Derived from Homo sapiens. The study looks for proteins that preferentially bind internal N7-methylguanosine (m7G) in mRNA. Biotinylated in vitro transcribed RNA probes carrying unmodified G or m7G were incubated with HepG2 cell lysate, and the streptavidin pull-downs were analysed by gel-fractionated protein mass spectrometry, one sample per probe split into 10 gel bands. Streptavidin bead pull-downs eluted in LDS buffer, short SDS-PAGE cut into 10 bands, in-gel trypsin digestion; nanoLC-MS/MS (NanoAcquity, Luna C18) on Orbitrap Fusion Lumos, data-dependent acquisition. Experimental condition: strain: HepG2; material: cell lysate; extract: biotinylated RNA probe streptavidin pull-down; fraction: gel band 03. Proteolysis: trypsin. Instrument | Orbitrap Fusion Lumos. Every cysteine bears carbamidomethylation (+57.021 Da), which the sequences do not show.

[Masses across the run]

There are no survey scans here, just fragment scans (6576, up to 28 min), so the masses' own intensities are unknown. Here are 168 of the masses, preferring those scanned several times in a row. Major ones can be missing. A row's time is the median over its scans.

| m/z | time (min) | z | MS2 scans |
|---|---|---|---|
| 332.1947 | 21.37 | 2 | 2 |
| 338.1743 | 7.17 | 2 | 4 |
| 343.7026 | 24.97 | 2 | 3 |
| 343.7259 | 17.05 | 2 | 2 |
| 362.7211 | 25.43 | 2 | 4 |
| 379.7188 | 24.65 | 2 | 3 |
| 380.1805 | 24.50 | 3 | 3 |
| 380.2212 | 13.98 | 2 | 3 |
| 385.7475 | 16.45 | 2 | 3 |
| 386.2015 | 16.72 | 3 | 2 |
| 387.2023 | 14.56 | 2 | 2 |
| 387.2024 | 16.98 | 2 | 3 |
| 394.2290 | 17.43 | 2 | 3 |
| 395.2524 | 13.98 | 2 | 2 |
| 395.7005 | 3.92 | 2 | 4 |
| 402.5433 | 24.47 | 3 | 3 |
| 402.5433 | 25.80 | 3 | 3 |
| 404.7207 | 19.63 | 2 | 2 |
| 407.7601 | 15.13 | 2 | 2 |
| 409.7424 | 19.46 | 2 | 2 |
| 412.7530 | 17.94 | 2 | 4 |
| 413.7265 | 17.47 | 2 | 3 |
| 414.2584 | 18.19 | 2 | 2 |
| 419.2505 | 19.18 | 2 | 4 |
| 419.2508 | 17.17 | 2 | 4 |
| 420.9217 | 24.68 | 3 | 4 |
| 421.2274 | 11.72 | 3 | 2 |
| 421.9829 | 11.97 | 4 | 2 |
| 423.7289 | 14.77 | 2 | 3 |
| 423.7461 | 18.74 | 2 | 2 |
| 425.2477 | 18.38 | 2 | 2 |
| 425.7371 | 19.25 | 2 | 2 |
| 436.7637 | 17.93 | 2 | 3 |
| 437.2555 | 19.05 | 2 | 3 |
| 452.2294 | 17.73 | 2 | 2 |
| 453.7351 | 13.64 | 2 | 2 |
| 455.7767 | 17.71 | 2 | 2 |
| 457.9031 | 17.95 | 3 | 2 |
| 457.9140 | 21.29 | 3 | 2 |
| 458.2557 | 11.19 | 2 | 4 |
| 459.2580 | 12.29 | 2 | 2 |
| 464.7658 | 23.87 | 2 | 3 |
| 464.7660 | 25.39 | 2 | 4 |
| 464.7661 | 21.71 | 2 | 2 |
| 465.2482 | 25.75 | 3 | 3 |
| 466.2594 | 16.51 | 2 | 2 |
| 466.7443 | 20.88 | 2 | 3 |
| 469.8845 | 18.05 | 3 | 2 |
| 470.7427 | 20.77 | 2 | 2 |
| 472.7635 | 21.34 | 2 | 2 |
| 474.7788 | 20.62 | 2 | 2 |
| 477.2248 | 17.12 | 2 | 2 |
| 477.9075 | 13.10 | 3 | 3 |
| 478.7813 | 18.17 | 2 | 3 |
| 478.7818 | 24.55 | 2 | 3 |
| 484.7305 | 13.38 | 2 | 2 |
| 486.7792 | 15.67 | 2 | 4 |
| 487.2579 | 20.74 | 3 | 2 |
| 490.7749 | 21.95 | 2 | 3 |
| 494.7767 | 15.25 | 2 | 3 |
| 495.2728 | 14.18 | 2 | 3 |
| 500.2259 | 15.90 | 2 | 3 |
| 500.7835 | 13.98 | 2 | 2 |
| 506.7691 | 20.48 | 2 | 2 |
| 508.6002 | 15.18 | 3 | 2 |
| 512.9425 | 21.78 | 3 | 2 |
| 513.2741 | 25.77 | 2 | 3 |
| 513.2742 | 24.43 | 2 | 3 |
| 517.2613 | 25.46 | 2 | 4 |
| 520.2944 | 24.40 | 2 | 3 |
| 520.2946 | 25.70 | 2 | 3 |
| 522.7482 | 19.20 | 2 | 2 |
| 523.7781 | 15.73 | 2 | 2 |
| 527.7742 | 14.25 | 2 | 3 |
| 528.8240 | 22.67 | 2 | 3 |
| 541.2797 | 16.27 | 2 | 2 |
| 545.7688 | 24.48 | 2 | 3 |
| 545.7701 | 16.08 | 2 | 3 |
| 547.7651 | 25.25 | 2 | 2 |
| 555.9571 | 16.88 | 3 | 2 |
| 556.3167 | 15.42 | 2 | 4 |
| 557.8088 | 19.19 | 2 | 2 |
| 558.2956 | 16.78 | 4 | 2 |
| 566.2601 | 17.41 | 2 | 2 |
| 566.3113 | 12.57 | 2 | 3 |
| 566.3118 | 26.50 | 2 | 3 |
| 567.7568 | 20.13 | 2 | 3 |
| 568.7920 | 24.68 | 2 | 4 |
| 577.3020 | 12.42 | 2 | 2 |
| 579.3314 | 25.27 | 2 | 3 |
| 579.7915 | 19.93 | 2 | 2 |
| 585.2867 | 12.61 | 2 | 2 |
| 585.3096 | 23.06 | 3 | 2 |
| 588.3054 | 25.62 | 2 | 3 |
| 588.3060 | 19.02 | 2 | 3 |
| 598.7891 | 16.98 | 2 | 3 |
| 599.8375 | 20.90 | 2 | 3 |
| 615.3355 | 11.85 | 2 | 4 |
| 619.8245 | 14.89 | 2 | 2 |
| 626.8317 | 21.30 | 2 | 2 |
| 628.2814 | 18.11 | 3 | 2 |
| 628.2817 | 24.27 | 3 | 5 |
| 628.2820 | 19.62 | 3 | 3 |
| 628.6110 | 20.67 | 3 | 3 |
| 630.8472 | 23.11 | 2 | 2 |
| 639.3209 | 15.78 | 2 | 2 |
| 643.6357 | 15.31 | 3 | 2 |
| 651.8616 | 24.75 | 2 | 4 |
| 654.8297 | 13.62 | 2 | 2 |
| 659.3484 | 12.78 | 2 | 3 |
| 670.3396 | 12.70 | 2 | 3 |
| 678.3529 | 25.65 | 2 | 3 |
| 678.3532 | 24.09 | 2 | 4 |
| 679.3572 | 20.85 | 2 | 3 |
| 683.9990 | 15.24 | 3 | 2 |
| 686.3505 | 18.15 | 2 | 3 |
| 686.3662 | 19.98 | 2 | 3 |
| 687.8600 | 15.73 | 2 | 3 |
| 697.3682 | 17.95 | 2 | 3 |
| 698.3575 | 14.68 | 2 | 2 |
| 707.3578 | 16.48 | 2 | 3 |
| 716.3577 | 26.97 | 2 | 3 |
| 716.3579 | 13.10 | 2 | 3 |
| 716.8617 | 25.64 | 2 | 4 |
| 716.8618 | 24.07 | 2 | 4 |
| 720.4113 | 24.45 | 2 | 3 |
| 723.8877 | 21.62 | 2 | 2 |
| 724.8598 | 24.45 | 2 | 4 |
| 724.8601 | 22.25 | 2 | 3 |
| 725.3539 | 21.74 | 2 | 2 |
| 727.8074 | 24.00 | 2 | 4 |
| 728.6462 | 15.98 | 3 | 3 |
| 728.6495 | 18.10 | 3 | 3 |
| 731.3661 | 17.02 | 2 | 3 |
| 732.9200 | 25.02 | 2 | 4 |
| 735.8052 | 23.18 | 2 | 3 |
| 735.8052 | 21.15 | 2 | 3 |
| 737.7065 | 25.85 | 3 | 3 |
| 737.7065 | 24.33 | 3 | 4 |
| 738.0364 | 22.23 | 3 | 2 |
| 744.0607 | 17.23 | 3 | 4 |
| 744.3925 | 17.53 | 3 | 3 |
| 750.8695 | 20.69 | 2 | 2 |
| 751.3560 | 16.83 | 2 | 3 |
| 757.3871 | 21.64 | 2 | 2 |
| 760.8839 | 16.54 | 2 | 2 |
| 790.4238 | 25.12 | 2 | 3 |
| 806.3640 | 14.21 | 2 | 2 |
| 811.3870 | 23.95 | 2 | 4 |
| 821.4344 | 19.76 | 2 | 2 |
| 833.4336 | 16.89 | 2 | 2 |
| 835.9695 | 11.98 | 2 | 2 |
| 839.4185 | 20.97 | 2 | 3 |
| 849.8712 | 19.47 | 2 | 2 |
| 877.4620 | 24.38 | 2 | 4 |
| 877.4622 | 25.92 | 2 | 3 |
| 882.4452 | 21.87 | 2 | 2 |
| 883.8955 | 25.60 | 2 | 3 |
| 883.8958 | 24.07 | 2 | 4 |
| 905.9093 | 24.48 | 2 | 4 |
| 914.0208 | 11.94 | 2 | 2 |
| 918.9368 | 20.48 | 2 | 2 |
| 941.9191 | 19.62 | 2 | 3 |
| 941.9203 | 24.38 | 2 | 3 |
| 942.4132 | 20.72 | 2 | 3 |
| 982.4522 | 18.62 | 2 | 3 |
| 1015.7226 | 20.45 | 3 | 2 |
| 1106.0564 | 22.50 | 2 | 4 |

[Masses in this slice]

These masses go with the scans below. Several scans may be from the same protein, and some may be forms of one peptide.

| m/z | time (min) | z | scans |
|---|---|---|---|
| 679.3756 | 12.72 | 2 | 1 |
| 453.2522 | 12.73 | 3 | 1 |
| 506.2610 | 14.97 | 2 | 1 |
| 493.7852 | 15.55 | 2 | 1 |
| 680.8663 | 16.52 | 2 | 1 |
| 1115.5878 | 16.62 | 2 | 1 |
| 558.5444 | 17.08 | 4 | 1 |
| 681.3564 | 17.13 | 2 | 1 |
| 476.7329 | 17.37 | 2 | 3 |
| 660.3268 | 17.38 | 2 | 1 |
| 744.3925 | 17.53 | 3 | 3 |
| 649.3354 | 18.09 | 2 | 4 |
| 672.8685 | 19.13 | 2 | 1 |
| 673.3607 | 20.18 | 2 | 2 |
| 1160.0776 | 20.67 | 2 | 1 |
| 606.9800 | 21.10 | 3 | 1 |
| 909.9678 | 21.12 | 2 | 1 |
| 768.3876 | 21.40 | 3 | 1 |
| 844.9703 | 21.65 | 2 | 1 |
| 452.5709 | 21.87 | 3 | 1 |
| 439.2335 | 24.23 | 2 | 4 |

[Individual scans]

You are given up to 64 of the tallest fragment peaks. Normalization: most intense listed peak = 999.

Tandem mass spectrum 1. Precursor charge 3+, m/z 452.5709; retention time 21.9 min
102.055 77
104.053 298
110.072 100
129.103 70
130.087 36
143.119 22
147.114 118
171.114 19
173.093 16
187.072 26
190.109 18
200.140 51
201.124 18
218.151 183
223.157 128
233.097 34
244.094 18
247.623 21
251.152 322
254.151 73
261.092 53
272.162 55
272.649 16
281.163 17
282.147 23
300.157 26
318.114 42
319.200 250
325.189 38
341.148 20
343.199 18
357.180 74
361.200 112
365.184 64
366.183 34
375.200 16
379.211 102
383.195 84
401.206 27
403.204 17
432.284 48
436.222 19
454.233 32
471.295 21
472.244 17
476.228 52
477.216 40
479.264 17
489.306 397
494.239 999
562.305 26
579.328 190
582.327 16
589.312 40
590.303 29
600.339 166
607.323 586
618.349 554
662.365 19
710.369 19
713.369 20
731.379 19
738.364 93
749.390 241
Peptide call: HLQDLMEGLTAK
Probability: 99%
Annotated peaks: b4 at 494.24; b5 at 607.32; y6 at 618.35; y5 at 489.31; b2 at 251.15; imm M at 104.05; y3 at 319.20; y7 at 749.39; a5 at 579.33; y2 at 218.15; y6-H2O at 600.34; a2 at 223.16; y1 at 147.11; b3-H2O at 361.20; b3 at 379.21; imm H at 110.07; b6 at 738.36; imm E at 102.06; int LQD at 357.18; int GLT-H2O at 254.15; y1-H2O at 129.10; int GLT at 272.16; int ME at 261.09; b4-H2O at 476.23; y2-H2O at 200.14; y4 at 432.28; int MEG at 318.11; b5-H2O at 589.31; b4-NH3 at 477.22; y1-NH3 at 130.09; int ME-CO at 233.10; int EGLT at 401.21; int EG at 187.07; int EGL at 300.16; int EGL-H2O at 282.15; int GL-CO at 143.12; b4^2 at 247.62; y5-H2O at 471.30; y7-H2O at 731.38; a6 at 710.37; int GL at 171.11; b3^2 at 190.11; int QD at 244.09; int GLTA at 343.20; y2-NH3 at 201.12; y7^2 at 375.20; int TA at 173.09

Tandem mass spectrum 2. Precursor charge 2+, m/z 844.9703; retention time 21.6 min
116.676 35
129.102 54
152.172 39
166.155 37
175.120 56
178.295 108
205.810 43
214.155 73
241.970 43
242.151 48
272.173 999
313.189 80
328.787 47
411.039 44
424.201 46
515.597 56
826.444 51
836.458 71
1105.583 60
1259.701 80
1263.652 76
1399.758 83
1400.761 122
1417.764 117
Peptide call: QIALGTSKLNYLDPR
Probability: 90%
Annotated peaks: y2 at 272.17; b13-NH3 at 1400.76; b13 at 1417.76; b13-H2O at 1399.76; b3 at 313.19; y11 at 1263.65; a2 at 214.16; precursor-NH3^2 at 836.46; y9 at 1105.58; y1 at 175.12; b2 at 242.15

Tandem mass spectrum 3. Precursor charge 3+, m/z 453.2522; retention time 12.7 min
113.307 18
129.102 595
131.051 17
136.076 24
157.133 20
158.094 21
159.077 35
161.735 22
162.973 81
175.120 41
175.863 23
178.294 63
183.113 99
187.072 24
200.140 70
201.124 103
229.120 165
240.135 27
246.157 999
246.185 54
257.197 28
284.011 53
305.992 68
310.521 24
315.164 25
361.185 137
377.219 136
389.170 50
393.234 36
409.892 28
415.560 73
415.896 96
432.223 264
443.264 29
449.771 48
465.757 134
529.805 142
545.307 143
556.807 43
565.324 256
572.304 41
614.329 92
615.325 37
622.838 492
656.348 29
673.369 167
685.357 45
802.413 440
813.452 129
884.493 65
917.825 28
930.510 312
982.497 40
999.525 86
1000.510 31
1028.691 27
Peptide call: IDAKKEQLADAR
Probability: 99%
Annotated peaks: y2 at 246.16; y11^2 at 622.84; y7 at 802.41; y8 at 930.51; y4 at 432.22; y10^2 at 565.32; y6 at 673.37; b2 at 229.12; y5 at 545.31; y9^2 at 529.81; y3 at 361.19; y10^3 at 377.22; y8^2 at 465.76; b7 at 813.45; a2 at 201.12; y11^3 isotope at 415.90; y11-NH3^2 at 614.33; y11^3 at 415.56; int AK at 200.14; b10^2 at 556.81; y1 at 175.12; int DA-CO at 159.08; int DAKK at 443.26; int KK at 257.20; int DA at 187.07; y1-NH3 at 158.09

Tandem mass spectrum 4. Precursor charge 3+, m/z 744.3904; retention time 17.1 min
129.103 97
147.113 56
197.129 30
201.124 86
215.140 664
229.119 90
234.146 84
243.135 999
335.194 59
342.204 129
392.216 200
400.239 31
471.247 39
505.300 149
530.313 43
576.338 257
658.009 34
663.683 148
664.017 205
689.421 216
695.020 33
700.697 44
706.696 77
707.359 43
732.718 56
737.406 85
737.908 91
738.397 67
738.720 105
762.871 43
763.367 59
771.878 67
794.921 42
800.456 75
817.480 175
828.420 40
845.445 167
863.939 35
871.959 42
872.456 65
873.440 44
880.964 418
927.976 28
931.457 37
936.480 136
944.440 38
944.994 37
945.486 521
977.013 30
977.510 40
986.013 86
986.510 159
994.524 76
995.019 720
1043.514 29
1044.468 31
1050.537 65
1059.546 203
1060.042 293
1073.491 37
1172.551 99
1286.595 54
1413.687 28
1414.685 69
Peptide call: LEVQ[+0.9840]ATDREENKQIALGTSK
Probability: 99%
Annotated peaks: b2 at 243.14; y18^2 at 995.02; a2 at 215.14; y17^2 at 945.49; y16^2 at 880.96; y19^2 isotope at 1060.04; y6 at 576.34; y7 at 689.42; y18^3 isotope at 664.02; y19^2 at 1059.55; y4 at 392.22; y8 at 817.48; y15^2 at 845.45; y18-NH3^2 at 986.51; y5 at 505.30; y18^3 at 663.68; y17-H2O^2 at 936.48; b3 at 342.20; precursor-NH3^3 at 738.72; b10 at 1172.55; y1-H2O at 129.10; y13^2 isotope at 737.91; int EV at 229.12; int EV-CO at 201.12; y18-H2O^2 at 986.01; y13^2 at 737.41; y2 at 234.15; y19^3 at 706.70; y8-NH3 at 800.46; b12 at 1414.69; b13^2 at 771.88; y16-NH3^2 at 872.46; y19-H2O^2 at 1050.54; y3 at 335.19; b13-NH3^2 at 763.37; y1 at 147.11; b11 at 1286.60; b13-H2O^2 at 762.87; y10^2 at 530.31; y16-H2O^2 at 871.96; y14^2 at 794.92; b14^2 at 828.42; b4 at 471.25; b15^2 at 863.94; y8-H2O^2 at 400.24; b9 at 1043.51

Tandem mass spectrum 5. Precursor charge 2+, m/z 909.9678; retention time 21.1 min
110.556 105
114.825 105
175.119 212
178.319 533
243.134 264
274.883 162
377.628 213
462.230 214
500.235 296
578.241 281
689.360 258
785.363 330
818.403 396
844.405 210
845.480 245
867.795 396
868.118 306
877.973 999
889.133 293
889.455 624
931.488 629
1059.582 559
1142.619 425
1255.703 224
Peptide call: LEEQLM[+15.9949]KLEVQATDR
Probability: 99%
Annotated peaks: precursor-CH4SO^2 at 877.97; y8 at 931.49; y9 at 1059.58; y10-CH4SO at 1142.62; y7 at 818.40; b4 at 500.24; b2 at 243.13; y6 at 689.36; y11-CH4SO at 1255.70; y4 at 462.23; y1 at 175.12

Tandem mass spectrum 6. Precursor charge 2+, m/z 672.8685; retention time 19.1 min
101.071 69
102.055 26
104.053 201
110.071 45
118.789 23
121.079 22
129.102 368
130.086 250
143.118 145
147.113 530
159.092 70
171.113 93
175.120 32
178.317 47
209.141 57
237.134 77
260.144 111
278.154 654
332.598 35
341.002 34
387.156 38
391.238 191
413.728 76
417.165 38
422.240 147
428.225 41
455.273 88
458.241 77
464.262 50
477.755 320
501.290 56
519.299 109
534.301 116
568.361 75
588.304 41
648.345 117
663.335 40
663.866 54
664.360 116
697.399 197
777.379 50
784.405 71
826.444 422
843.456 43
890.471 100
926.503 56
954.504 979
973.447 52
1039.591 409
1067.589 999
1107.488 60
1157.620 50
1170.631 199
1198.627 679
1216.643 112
Peptide call: AVQRLEEQLMK
Probability: 99%
Annotated peaks: b9 at 1067.59; b8 at 954.50; b10 at 1198.63; y2 at 278.15; y1 at 147.11; b7 at 826.44; a9 at 1039.59; y1-H2O at 129.10; b8^2 at 477.76; y1-NH3 at 130.09; imm M at 104.05; a10 at 1170.63; b6 at 697.40; y3 at 391.24; a2 at 143.12; y5 at 648.35; b9^2 at 534.30; precursor-NH3^2 at 664.36; y2-H2O at 260.14; y4 at 519.30; y7 at 890.47; b2 at 171.11; b4 at 455.27; b7^2 at 413.73; b5 at 568.36; imm Q at 101.07; a8 at 926.50; y4-H2O at 501.29; precursor-H2O^2 at 663.87; y6 at 777.38; imm E at 102.06

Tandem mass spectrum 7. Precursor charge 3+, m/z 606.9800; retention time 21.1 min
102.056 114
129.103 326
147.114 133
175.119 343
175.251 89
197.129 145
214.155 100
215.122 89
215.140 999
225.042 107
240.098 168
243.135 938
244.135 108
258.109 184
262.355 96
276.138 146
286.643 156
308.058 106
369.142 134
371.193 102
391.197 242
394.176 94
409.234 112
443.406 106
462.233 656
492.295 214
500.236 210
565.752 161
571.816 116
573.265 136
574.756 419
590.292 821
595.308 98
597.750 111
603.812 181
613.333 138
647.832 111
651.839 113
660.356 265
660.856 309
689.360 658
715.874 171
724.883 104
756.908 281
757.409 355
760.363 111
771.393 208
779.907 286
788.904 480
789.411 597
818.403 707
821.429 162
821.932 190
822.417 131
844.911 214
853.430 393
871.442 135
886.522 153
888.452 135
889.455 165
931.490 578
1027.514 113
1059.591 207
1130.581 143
The same neutral mass as scan 5, at another charge and at about the same time. The peaks in common include that scan's b2, b4, y1, y4, y6, y7, y8 and y9.
Peptide call: LEEQLM[+15.9949]KLEVQATDR
Probability: 98%
Annotated peaks: a2 at 215.14; b2 at 243.14; y5 at 590.29; y7 at 818.40; y6 at 689.36; y4 at 462.23; y13^2 isotope at 789.41; y8 at 931.49; y13^2 at 788.90; y14^2 at 853.43; y13-CH4SO^2 isotope at 757.41; y1 at 175.12; y11^2 isotope at 660.86; y13-H2O^2 at 779.91; y13-CH4SO^2 at 756.91; y11^2 at 660.36; y3 at 391.20; y14-NH3^2 at 844.91; b4 at 500.24; y9 at 1059.59; y14-CH4SO^2 isotope at 821.93; int EQ at 258.11; y10^2 at 603.81; y12-NH3^2 at 715.87; int EQ-H2O at 240.10; y14-CH4SO^2 at 821.43; y5-H2O^2 at 286.64; int M[+15.9949]K at 276.14; b9 at 1130.58; y5-NH3 at 573.27; b7 at 888.45; y10-CH4SO^2 at 571.82; imm E at 102.06; y11-NH3^2 at 651.84; b6 at 760.36; int EQL at 371.19; b5-H2O at 595.31

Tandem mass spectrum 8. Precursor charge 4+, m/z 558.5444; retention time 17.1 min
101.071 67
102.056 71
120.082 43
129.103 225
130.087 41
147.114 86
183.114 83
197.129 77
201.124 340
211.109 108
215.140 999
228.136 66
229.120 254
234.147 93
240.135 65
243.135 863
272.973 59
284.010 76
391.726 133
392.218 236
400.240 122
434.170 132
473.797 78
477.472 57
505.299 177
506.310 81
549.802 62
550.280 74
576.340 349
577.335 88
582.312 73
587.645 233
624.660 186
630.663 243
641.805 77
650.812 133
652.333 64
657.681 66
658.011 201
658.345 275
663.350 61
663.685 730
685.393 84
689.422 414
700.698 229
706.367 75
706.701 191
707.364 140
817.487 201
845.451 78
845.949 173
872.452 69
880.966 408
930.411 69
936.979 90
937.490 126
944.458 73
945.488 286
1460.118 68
The same neutral mass as scan 4, at another charge and at about the same time. Recurring here: that scan's y6, y7, y8, y15^2, y16^2, y17^2, y18^3 and y19^3.
Peptide call: LEVQ[+0.9840]ATDREENKQIALGTSK
Probability: 65%
Alternatives: LEVQATDREENKQIALGTSK via the M+1 peak 30%
Annotated peaks for the leading candidate: a2 at 215.14; b2 at 243.14; y18^3 at 663.69; y7 at 689.42; y16^2 at 880.97; y6 at 576.34; int EV-CO at 201.12; y17^2 at 945.49; int EV at 229.12; y17^3 at 630.66; y4 at 392.22; y16^3 at 587.65; y1-H2O at 129.10; y8 at 817.49; y19^3 at 706.70; y5 at 505.30; y8-H2O^2 at 400.24; int EV-H2O at 211.11; y2 at 234.15; y17-NH3^2 at 936.98; y1 at 147.11; y15^2 at 845.45; imm E at 102.06; y16-NH3^2 at 872.45; imm Q at 101.07; y1-NH3 at 130.09

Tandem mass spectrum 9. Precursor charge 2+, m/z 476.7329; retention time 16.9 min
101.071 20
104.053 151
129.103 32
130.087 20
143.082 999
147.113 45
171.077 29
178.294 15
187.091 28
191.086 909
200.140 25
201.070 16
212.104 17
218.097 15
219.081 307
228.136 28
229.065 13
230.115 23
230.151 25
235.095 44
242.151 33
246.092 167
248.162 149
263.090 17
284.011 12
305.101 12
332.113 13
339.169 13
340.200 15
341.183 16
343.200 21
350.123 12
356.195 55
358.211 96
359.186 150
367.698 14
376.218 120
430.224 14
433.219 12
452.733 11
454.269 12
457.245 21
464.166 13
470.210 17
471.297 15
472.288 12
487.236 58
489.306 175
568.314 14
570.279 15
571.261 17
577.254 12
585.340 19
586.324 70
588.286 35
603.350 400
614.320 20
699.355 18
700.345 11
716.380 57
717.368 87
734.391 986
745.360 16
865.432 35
Peptide call: SMMNLQTK
Probability: 99%
Annotated peaks: y6 at 734.39; a2 at 191.09; y5 at 603.35; b2 at 219.08; y4 at 489.31; int MN at 246.09; imm M at 104.05; y6-NH3^2 at 359.19; y2 at 248.16; y3 at 376.22; y3-H2O at 358.21; y6-NH3 at 717.37; y5-NH3 at 586.32; int MNLQ at 487.24; y6-H2O at 716.38; int NLQ at 356.20; y1 at 147.11; int MM-CO at 235.10; y7 at 865.43; int LQ at 242.15; y1-H2O at 129.10; int NL at 228.14; y2-H2O at 230.15; int NL-CO at 200.14; int QT at 230.12; int NLQT at 457.25; int LQT at 343.20; imm Q at 101.07; y1-NH3 at 130.09; y5-H2O at 585.34; int MM at 263.09; int QT-H2O at 212.10; b2-H2O at 201.07; int MN-CO at 218.10; y4-H2O at 471.30; y6^2 at 367.70; b3-H2O at 332.11; b4 at 464.17; b3 at 350.12; y7^2 at 433.22; b5 at 577.25

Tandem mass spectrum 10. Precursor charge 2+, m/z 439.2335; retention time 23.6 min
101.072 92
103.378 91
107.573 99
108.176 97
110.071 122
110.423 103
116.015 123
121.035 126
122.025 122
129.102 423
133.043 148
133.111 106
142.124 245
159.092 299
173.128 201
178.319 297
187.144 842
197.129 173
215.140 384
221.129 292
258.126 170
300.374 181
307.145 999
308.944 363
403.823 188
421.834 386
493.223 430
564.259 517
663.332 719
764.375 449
Peptide call: ITVAWCK
Probability: 99%
Annotated peaks: y2 at 307.15; a2 at 187.14; y5 at 663.33; y4 at 564.26; y6 at 764.38; y3 at 493.22; y1-H2O at 129.10; b2 at 215.14; imm W at 159.09; b2-H2O at 197.13; int AW at 258.13; imm C(cam) at 133.04

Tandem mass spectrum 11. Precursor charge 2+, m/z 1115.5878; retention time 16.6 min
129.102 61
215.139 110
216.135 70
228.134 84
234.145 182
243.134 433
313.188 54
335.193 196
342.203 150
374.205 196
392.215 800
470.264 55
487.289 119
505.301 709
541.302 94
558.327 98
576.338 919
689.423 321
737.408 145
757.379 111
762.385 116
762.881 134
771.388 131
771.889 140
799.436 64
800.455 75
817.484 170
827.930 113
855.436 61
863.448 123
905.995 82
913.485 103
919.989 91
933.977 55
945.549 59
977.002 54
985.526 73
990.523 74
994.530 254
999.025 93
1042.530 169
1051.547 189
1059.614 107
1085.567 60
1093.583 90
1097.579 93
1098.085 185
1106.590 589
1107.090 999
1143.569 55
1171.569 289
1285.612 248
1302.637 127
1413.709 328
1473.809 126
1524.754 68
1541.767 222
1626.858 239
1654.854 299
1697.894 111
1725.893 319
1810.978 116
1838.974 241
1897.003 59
Against scan 4, this peptide measures about 0.99 Da lighter. Shared peaks include that scan's y2, y3, y4, y5, y6, y7, y8 and y13^2. Shifted by that mass: scan 4's b4 to 470.26, b9 to 1042.53, b10 to 1171.57, b11 to 1285.61, b12 to 1413.71.
Peptide call: LEVQATDREENKQIALGTSK
Probability: 99%
Annotated peaks: precursor-NH3^2 at 1107.09; y6 at 576.34; y4 at 392.22; y5 at 505.30; precursor-H2O^2 at 1106.59; b2 at 243.13; b12 at 1413.71; y7 at 689.42; b15 at 1725.89; b14 at 1654.85; b10 at 1171.57; y18^2 at 994.53; b11 at 1285.61; b16 at 1838.97; a14 at 1626.86; b13 at 1541.77; y4-H2O at 374.21; y3 at 335.19; y2 at 234.15; y8 at 817.48; b9 at 1042.53; b3 at 342.20; y13^2 at 737.41; b13^2 isotope at 771.89; b13-NH3^2 at 762.88; b13^2 at 771.39; y13 at 1473.81; b15^2 at 863.45; y5-H2O at 487.29; b13-H2O^2 at 762.39; a16 at 1810.98; b14^2 at 827.93; a15 at 1697.89; b7 at 757.38; a2 at 215.14; y10 at 1059.61; b8 at 913.49; y6-H2O at 558.33; b5 at 541.30; b18^2 at 999.03; b16^2 at 919.99; int VQ at 228.13; y8-NH3 at 800.46; b18-NH3^2 at 990.52; y18-H2O^2 at 985.53; y2-H2O at 216.14; b13-NH3 at 1524.75; y1-H2O at 129.10; a10 at 1143.57; b4 at 470.26; int QIA at 313.19

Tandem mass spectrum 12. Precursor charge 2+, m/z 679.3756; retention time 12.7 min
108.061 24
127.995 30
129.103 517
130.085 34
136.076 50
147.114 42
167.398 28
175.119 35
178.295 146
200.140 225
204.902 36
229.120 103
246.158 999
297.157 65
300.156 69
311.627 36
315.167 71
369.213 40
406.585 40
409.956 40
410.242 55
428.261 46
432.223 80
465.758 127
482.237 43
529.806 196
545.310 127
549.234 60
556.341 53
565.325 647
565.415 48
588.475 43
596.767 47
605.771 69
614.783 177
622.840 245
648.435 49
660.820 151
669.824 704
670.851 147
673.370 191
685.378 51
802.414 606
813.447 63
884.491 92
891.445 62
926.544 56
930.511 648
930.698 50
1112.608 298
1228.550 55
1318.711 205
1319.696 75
Same neutral mass as scan 3, in a different charge state and at about the same time. Recurring here: that scan's y5, y6, y7, y8, y8^2, y9^2, y10^2 and y11^2.
Peptide call: IDAKKEQLADAR
Probability: 99%
Annotated peaks: y2 at 246.16; y8 at 930.51; y10^2 at 565.33; y7 at 802.41; b10 at 1112.61; y11^2 at 622.84; int AK at 200.14; y9^2 at 529.81; y6 at 673.37; y8^2 at 465.76; y5 at 545.31; b2 at 229.12; y4 at 432.22; int DAK at 315.17; b3 at 300.16; b7 at 813.45; b8 at 926.54; b4-H2O at 410.24; b5 at 556.34; b4 at 428.26; y1 at 175.12

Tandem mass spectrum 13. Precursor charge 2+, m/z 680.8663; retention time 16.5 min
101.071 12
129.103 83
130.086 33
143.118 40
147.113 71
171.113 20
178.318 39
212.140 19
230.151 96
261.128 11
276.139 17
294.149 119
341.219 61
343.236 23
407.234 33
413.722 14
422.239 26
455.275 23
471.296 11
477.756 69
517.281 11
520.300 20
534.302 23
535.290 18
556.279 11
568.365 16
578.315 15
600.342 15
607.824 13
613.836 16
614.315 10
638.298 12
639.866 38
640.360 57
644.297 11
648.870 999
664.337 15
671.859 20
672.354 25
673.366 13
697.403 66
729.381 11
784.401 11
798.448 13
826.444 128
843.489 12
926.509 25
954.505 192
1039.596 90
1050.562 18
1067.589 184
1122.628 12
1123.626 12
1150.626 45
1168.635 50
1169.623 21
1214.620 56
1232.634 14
Compared with scan 6, the neutral mass is about 16.00 Da heavier. The peaks in common include that scan's b6, b7, b7^2, b8, b8^2, b9, b9^2 and y1. Shifted by that mass: scan 6's b10 to 1214.62, y2 to 294.15, y3 to 407.23, y4 to 535.29, y5 to 664.34.
Peptide call: AVQRLEEQLM[+15.9949]K
Probability: 99%
Annotated peaks: precursor-CH4SO^2 at 648.87; b8 at 954.51; b9 at 1067.59; b7 at 826.44; y2 at 294.15; y2-CH4SO at 230.15; a9 at 1039.60; y1-H2O at 129.10; y1 at 147.11; b8^2 at 477.76; b6 at 697.40; b10 at 1214.62; b10-CH4SO at 1150.63; a2 at 143.12; y3 at 407.23; y1-NH3 at 130.09; a8 at 926.51; precursor-NH3^2 at 672.35; y3-CH4SO at 343.24; b9^2 at 534.30; b4 at 455.28; precursor-H2O^2 at 671.86; b2 at 171.11; b9-NH3 at 1050.56; y4 at 535.29; y2-H2O at 276.14; b5 at 568.37; y5 at 664.34; y5-CH4SO at 600.34; b7^2 at 413.72; b10^2 at 607.82; a7 at 798.45; imm Q at 101.07; y6-CH4SO at 729.38; y4-H2O at 517.28; y4-CH4SO at 471.30

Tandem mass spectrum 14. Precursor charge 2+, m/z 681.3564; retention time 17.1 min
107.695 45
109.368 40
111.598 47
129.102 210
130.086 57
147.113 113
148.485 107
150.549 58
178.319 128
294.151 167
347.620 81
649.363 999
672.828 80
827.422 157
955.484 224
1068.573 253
Against scan 13, the neutral mass is about 0.98 Da heavier. Shared peaks include scan 13's y1 and y2. Shifted by that mass: that scan's b7 to 827.42, b8 to 955.48, b9 to 1068.57.
Peptide call: AVQ[+0.9840]RLEEQLM[+15.9949]K
Probability: 70%
Alternatives: AVQRLEEQ[+0.9840]LM[+15.9949]K 10%
Annotated peaks for the leading candidate: precursor-CH4SO^2 at 649.36; b9 at 1068.57; b8 at 955.48; y1-H2O at 129.10; y2 at 294.15; b7 at 827.42; y1 at 147.11; y1-NH3 at 130.09

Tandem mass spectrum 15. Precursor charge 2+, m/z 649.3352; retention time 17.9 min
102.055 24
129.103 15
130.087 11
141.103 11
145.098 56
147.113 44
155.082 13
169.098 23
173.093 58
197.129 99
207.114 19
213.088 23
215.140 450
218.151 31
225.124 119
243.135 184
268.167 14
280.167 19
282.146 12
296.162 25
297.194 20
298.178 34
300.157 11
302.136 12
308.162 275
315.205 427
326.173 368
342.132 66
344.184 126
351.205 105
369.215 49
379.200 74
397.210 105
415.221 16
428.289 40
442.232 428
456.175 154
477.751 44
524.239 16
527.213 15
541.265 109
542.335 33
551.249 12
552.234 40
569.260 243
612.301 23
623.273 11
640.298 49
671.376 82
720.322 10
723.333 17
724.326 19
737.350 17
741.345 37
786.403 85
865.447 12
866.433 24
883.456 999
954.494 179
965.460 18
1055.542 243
Peptide call: ELTAPDENIPAK
Probability: 99%
Annotated peaks: y8 at 883.46; a2 at 215.14; y8^2 at 442.23; y3 at 315.21; b3-H2O at 326.17; y10 at 1055.54; int PDENI at 569.26; b2 at 243.14; y9 at 954.49; int PDEN at 456.18; b3 at 344.18; b2-H2O at 225.12; b4-H2O at 397.21; y7 at 786.40; y6 at 671.38; int PDE at 342.13; int TA at 173.09; int TA-CO at 145.10; y9^2 at 477.75; y1 at 147.11; y4 at 428.29; y3-NH3 at 298.18; y5 at 542.34; y2 at 218.15; a1 at 102.06; y8-NH3 at 866.43; int AP at 169.10; int PD at 213.09; y3-H2O at 297.19; b9-H2O at 965.46; b4 at 415.22; y1-H2O at 129.10; int TA-H2O at 155.08; y8-H2O at 865.45; int AP-CO at 141.10; y1-NH3 at 130.09

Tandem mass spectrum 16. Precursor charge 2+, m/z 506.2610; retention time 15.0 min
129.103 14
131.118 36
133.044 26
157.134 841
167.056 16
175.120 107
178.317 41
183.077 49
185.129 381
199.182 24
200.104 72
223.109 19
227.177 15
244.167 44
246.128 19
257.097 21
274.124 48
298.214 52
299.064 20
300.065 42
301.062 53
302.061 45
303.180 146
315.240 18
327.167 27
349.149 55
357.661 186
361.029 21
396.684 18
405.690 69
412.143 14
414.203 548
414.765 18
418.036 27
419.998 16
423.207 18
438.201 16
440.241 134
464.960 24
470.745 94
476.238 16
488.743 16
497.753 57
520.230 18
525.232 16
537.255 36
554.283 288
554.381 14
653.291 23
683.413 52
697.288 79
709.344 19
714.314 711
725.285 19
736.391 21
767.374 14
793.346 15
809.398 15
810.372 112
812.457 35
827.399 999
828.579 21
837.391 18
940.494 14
Peptide call: AILCNHQR
Probability: 99%
Annotated peaks: y6 at 827.40; a2 at 157.13; y5 at 714.31; y6^2 at 414.20; b2 at 185.13; y4 at 554.28; y5^2 at 357.66; y2 at 303.18; y3 at 440.24; y6-NH3 at 810.37; y1 at 175.12; y7^2 at 470.75; y5-NH3 at 697.29; y6-NH3^2 at 405.69; precursor-NH3^2 at 497.75; y5-NH3^2 at 349.15; b3 at 298.21; int LC at 274.12; y4-NH3 at 537.26; imm C(cam) at 133.04; int IL-CO at 199.18; int LC-CO at 246.13; b6 at 709.34; y3-NH3 at 423.21; int IL at 227.18; int CNH at 412.14

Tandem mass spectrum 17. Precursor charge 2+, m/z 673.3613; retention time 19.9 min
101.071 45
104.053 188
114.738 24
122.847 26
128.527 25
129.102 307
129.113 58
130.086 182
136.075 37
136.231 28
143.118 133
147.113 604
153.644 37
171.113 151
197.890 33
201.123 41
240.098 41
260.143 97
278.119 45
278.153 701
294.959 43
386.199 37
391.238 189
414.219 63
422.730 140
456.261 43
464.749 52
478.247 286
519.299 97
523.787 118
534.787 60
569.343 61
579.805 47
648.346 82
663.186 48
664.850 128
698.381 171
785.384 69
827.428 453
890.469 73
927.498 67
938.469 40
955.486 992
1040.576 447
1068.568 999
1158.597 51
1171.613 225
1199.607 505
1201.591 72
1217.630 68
Compared with scan 6, this peptide measures about 0.99 Da heavier. Shared peaks include that scan's b2, y1, y2, y3, y4, y5 and y7. Shifted by that mass, divided by the ion's charge: scan 6's b4 to 456.26, b5 to 569.34, b6 to 698.38, b7 to 827.43, b7^2 to 414.22.
Peptide call: AVQ[+0.9840]RLEEQLMK
Probability: 99%
Annotated peaks: b9 at 1068.57; b8 at 955.49; y2 at 278.15; y1 at 147.11; b10 at 1199.61; b7 at 827.43; a9 at 1040.58; y1-H2O at 129.10; b8^2 at 478.25; a10 at 1171.61; y3 at 391.24; imm M at 104.05; y1-NH3 at 130.09; b6 at 698.38; b2 at 171.11; a2 at 143.12; precursor-NH3^2 at 664.85; y8^2 at 523.79; y2-H2O at 260.14; y4 at 519.30; y5 at 648.35; y7 at 890.47; b7^2 at 414.22; b5 at 569.34; b9^2 at 534.79; imm R at 129.11; y9-NH3 at 1158.60; imm Q at 101.07; b4 at 456.26; b8-NH3 at 938.47

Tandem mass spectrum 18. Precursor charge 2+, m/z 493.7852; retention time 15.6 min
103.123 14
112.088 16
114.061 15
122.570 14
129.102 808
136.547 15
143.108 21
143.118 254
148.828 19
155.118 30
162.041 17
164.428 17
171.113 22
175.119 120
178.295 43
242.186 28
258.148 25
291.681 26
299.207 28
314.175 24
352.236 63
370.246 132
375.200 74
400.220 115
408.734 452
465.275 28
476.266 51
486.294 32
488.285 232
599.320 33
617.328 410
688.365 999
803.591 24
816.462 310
Peptide call: GLKAELAER
Probability: 99%
Annotated peaks: y6 at 688.37; y7^2 at 408.73; y5 at 617.33; y7 at 816.46; a2 at 143.12; y4 at 488.29; b4 at 370.25; y1 at 175.12; y7-NH3^2 at 400.22; y3 at 375.20; b4-H2O at 352.24; y5-H2O at 599.32; y8^2 at 465.28; int LK at 242.19; b3 at 299.21; int AEL at 314.18; b2 at 171.11; imm R-NH3 at 112.09

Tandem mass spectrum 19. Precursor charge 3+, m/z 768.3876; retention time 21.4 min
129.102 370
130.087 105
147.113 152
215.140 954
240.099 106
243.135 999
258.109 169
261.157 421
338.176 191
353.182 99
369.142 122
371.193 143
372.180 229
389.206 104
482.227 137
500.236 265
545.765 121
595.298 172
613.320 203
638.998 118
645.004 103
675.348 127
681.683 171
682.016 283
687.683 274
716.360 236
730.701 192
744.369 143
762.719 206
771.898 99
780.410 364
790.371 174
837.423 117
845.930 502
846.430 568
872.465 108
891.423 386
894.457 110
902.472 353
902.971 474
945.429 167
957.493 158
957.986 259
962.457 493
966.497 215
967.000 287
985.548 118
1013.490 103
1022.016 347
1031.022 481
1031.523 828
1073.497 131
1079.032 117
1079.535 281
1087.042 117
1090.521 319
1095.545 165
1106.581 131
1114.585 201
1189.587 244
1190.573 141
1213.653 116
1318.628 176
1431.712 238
Compared with scan 7, this peptide measures about 484.22 Da heavier. Recurring here: scan 7's b2 and b4. Moved by the same mass, divided by the ion's charge: scan 7's y10^2 to 845.93 (y14^2 here), y11^2 to 902.47 (y15^2 here), y13^2 to 1031.02 (y17^2 here), y14^2 to 1095.55 (y18^2 here).
Peptide call: LEEQLMKLEVQATDREENK
Probability: 99%
Annotated peaks: b2 at 243.14; a2 at 215.14; y17^2 isotope at 1031.52; y14^2 isotope at 846.43; y14^2 at 845.93; y8 at 962.46; y17^2 at 1031.02; y15^2 isotope at 902.97; y2 at 261.16; y7 at 891.42; y1-H2O at 129.10; y13^2 at 780.41; y15^2 at 902.47; b17^2 at 1022.02; y9 at 1090.52; y16^2 isotope at 967.00; b18^2 isotope at 1079.54; y17^3 at 687.68; b4 at 500.24; y16-NH3^2 at 957.99; y10 at 1189.59; y12 at 1431.71; y12^2 at 716.36; b3 at 372.18; y16^2 at 966.50; precursor-NH3^3 at 762.72; b5 at 613.32; b9 at 1114.59; y18^3 at 730.70; y5^2 at 338.18; y11 at 1318.63; y6 at 790.37; y10^2 at 595.30; int EQ at 258.11; y8-NH3 at 945.43; y18^2 at 1095.55; b16^2 at 957.49; y1 at 147.11; b6 at 744.37; int EQL at 371.19; b4-H2O at 482.23; y9-NH3 at 1073.50; y5 at 675.35; y9^2 at 545.77; b8 at 985.55; y18-NH3^2 at 1087.04; b18^2 at 1079.03; y14-NH3^2 at 837.42; b10 at 1213.65; b7 at 872.47; int EQ-H2O at 240.10; y1-NH3 at 130.09; b17-NH3^2 at 1013.49; int EQL-H2O at 353.18; y13-NH3^2 at 771.90

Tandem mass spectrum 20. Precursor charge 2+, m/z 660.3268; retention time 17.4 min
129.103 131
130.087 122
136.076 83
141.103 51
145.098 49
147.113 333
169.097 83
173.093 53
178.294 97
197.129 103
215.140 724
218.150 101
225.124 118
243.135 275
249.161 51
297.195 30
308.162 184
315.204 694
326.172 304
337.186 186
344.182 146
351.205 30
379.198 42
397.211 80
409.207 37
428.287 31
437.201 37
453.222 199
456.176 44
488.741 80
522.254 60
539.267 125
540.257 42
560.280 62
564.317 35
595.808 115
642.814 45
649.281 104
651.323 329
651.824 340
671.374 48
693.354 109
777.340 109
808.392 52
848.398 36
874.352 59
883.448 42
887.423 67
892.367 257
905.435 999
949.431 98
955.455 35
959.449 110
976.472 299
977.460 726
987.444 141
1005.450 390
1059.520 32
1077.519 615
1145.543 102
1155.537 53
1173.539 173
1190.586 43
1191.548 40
Relative to scan 15, this peptide measures about 21.98 Da heavier. Shared peaks include scan 15's b2, b3, y1, y2, y3, y4 and y6. Moved by the same mass, divided by the ion's charge: that scan's y8 to 905.44, y8^2 to 453.22, y9 to 976.47, y9^2 to 488.74, y10 to 1077.52.
Peptide call: ELTAPDENIPAK with a sodium ion in place of a proton (+21.982 Da) (unlocalised)
Probability: 90%
Annotated peaks: y8 at 905.44; a9 at 977.46; a2 at 215.14; y3 at 315.20; y10 at 1077.52; b9 at 1005.45; precursor-H2O^2 isotope at 651.82; y1 at 147.11; precursor-H2O^2 at 651.32; b3-H2O at 326.17; y9 at 976.47; b2 at 243.14; b8 at 892.37; y8^2 at 453.22; b11 at 1173.54; b3 at 344.18; b9-H2O at 987.44; y1-H2O at 129.10; y10^2 at 539.27; y1-NH3 at 130.09; b2-H2O at 225.12; y11^2 at 595.81; y9-NH3 at 959.45; b6 at 649.28; a11 at 1145.54; y2 at 218.15; int AP at 169.10; y9^2 at 488.74; b4-H2O at 397.21; y8-H2O at 887.42; b8-H2O at 874.35; b11-H2O at 1155.54; int TA at 173.09; int AP-CO at 141.10; int TA-CO at 145.10; y6 at 671.37; y10-H2O at 1059.52; y4 at 428.29; y3-H2O at 297.20

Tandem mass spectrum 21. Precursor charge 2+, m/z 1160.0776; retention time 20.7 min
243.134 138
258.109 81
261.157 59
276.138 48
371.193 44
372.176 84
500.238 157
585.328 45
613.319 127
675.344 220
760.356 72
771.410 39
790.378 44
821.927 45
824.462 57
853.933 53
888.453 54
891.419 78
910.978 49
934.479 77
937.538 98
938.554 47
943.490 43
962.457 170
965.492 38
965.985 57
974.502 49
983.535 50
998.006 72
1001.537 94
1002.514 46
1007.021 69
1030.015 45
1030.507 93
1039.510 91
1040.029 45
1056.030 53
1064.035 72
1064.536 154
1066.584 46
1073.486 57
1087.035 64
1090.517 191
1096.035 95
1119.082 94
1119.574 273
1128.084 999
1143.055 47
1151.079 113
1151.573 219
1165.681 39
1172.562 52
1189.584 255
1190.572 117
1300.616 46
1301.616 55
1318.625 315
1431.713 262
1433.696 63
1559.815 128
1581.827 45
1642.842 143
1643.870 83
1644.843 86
Against scan 19, the neutral mass is about 16.00 Da heavier. Recurring here: scan 19's y5, y6, y7, y8, y9, y10, y11 and y12. Moved by the same mass, divided by the ion's charge: scan 19's b6 to 760.36, b7 to 888.45, b8 to 1001.54, b16^2 to 965.49, b17^2 to 1030.02.
Peptide call: LEEQLM[+15.9949]KLEVQATDREENK
Probability: 99%
Annotated peaks: precursor-CH4SO^2 at 1128.08; y11 at 1318.63; y12 at 1431.71; y10 at 1189.58; y5 at 675.34; precursor-NH3^2 at 1151.57; y9 at 1090.52; y8 at 962.46; b4 at 500.24; y14-CH4SO at 1642.84; b2 at 243.13; y13 at 1559.82; b5 at 613.32; precursor-H2O^2 at 1151.08; b8-CH4SO at 937.54; b8 at 1001.54; y17-NH3^2 at 1030.51; b14 at 1644.84; b3 at 372.18; int EQ at 258.11; y7 at 891.42; b6 at 760.36; b18^2 at 1087.04; y2 at 261.16; y9-NH3 at 1073.49; y16-NH3^2 at 965.99; y11-NH3 at 1301.62; b7 at 888.45; y14^2 at 853.93; y10-NH3 at 1172.56; b8-H2O at 983.54; y16^2 at 974.50; int M[+15.9949]K at 276.14; b9-CH4SO at 1066.58; y11-H2O at 1300.62; b17^2 at 1030.02; a5 at 585.33; y14-CH4SO^2 at 821.93; y6 at 790.38; int EQL at 371.19; y13-H2O^2 at 771.41; b16^2 at 965.49

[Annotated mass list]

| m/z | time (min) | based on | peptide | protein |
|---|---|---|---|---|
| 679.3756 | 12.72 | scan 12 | IDAKKEQLADAR | TOP1 |
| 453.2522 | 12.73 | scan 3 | IDAKKEQLADAR | TOP1 |
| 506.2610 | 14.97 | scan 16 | AILCNHQR | TOP1 (or a close relative) |
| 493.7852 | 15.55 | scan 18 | GLKAELAER | HNRNPUL1 |
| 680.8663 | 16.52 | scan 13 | AVQRLEEQLM[+15.9949]K | TOP1 |
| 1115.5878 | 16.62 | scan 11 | LEVQATDREENKQIALGTSK | TOP1 |
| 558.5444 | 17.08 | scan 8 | LEVQ[+0.9840]ATDREENKQIALGTSK (uncertain) | TOP1 |
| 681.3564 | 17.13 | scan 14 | AVQ[+0.9840]RLEEQLM[+15.9949]K (uncertain) | TOP1, if the peptide is right |
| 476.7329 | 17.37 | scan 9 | SMMNLQTK | TOP1 |
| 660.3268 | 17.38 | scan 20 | ELTAPDENIPAK + a sodium ion in place of a proton (+21.982 Da) (site open) | TOP1 |
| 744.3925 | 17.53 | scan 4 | LEVQ[+0.9840]ATDREENKQIALGTSK | TOP1 |
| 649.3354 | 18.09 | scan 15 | ELTAPDENIPAK | TOP1 |
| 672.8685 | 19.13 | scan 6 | AVQRLEEQLMK | TOP1 |
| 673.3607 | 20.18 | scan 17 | AVQ[+0.9840]RLEEQLMK | TOP1 |
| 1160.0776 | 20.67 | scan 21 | LEEQLM[+15.9949]KLEVQATDREENK | TOP1 |
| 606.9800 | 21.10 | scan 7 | LEEQLM[+15.9949]KLEVQATDR | TOP1 |
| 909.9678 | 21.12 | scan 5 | LEEQLM[+15.9949]KLEVQATDR | TOP1 |
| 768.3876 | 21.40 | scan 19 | LEEQLMKLEVQATDREENK | TOP1 |
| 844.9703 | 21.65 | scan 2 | QIALGTSKLNYLDPR | TOP1 |
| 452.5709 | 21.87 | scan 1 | HLQDLMEGLTAK | TOP1 |
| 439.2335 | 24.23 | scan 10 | ITVAWCK | TOP1 |

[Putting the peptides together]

- Scans 1, 2, 3, 4, 5, 6, 7, 8, 9, 10, 11, 12, 13, 15, 16, 17, 19, 20 and 21: 11 peptides of DNA topoisomerase 1 (TOP1, P11387). These scans cover residues 576-587, 604-615, 627-634, 643-662 and 690-734 of its 765 residues. 1 of the peptides could also come from a close relative. Scan 14 may belong here too.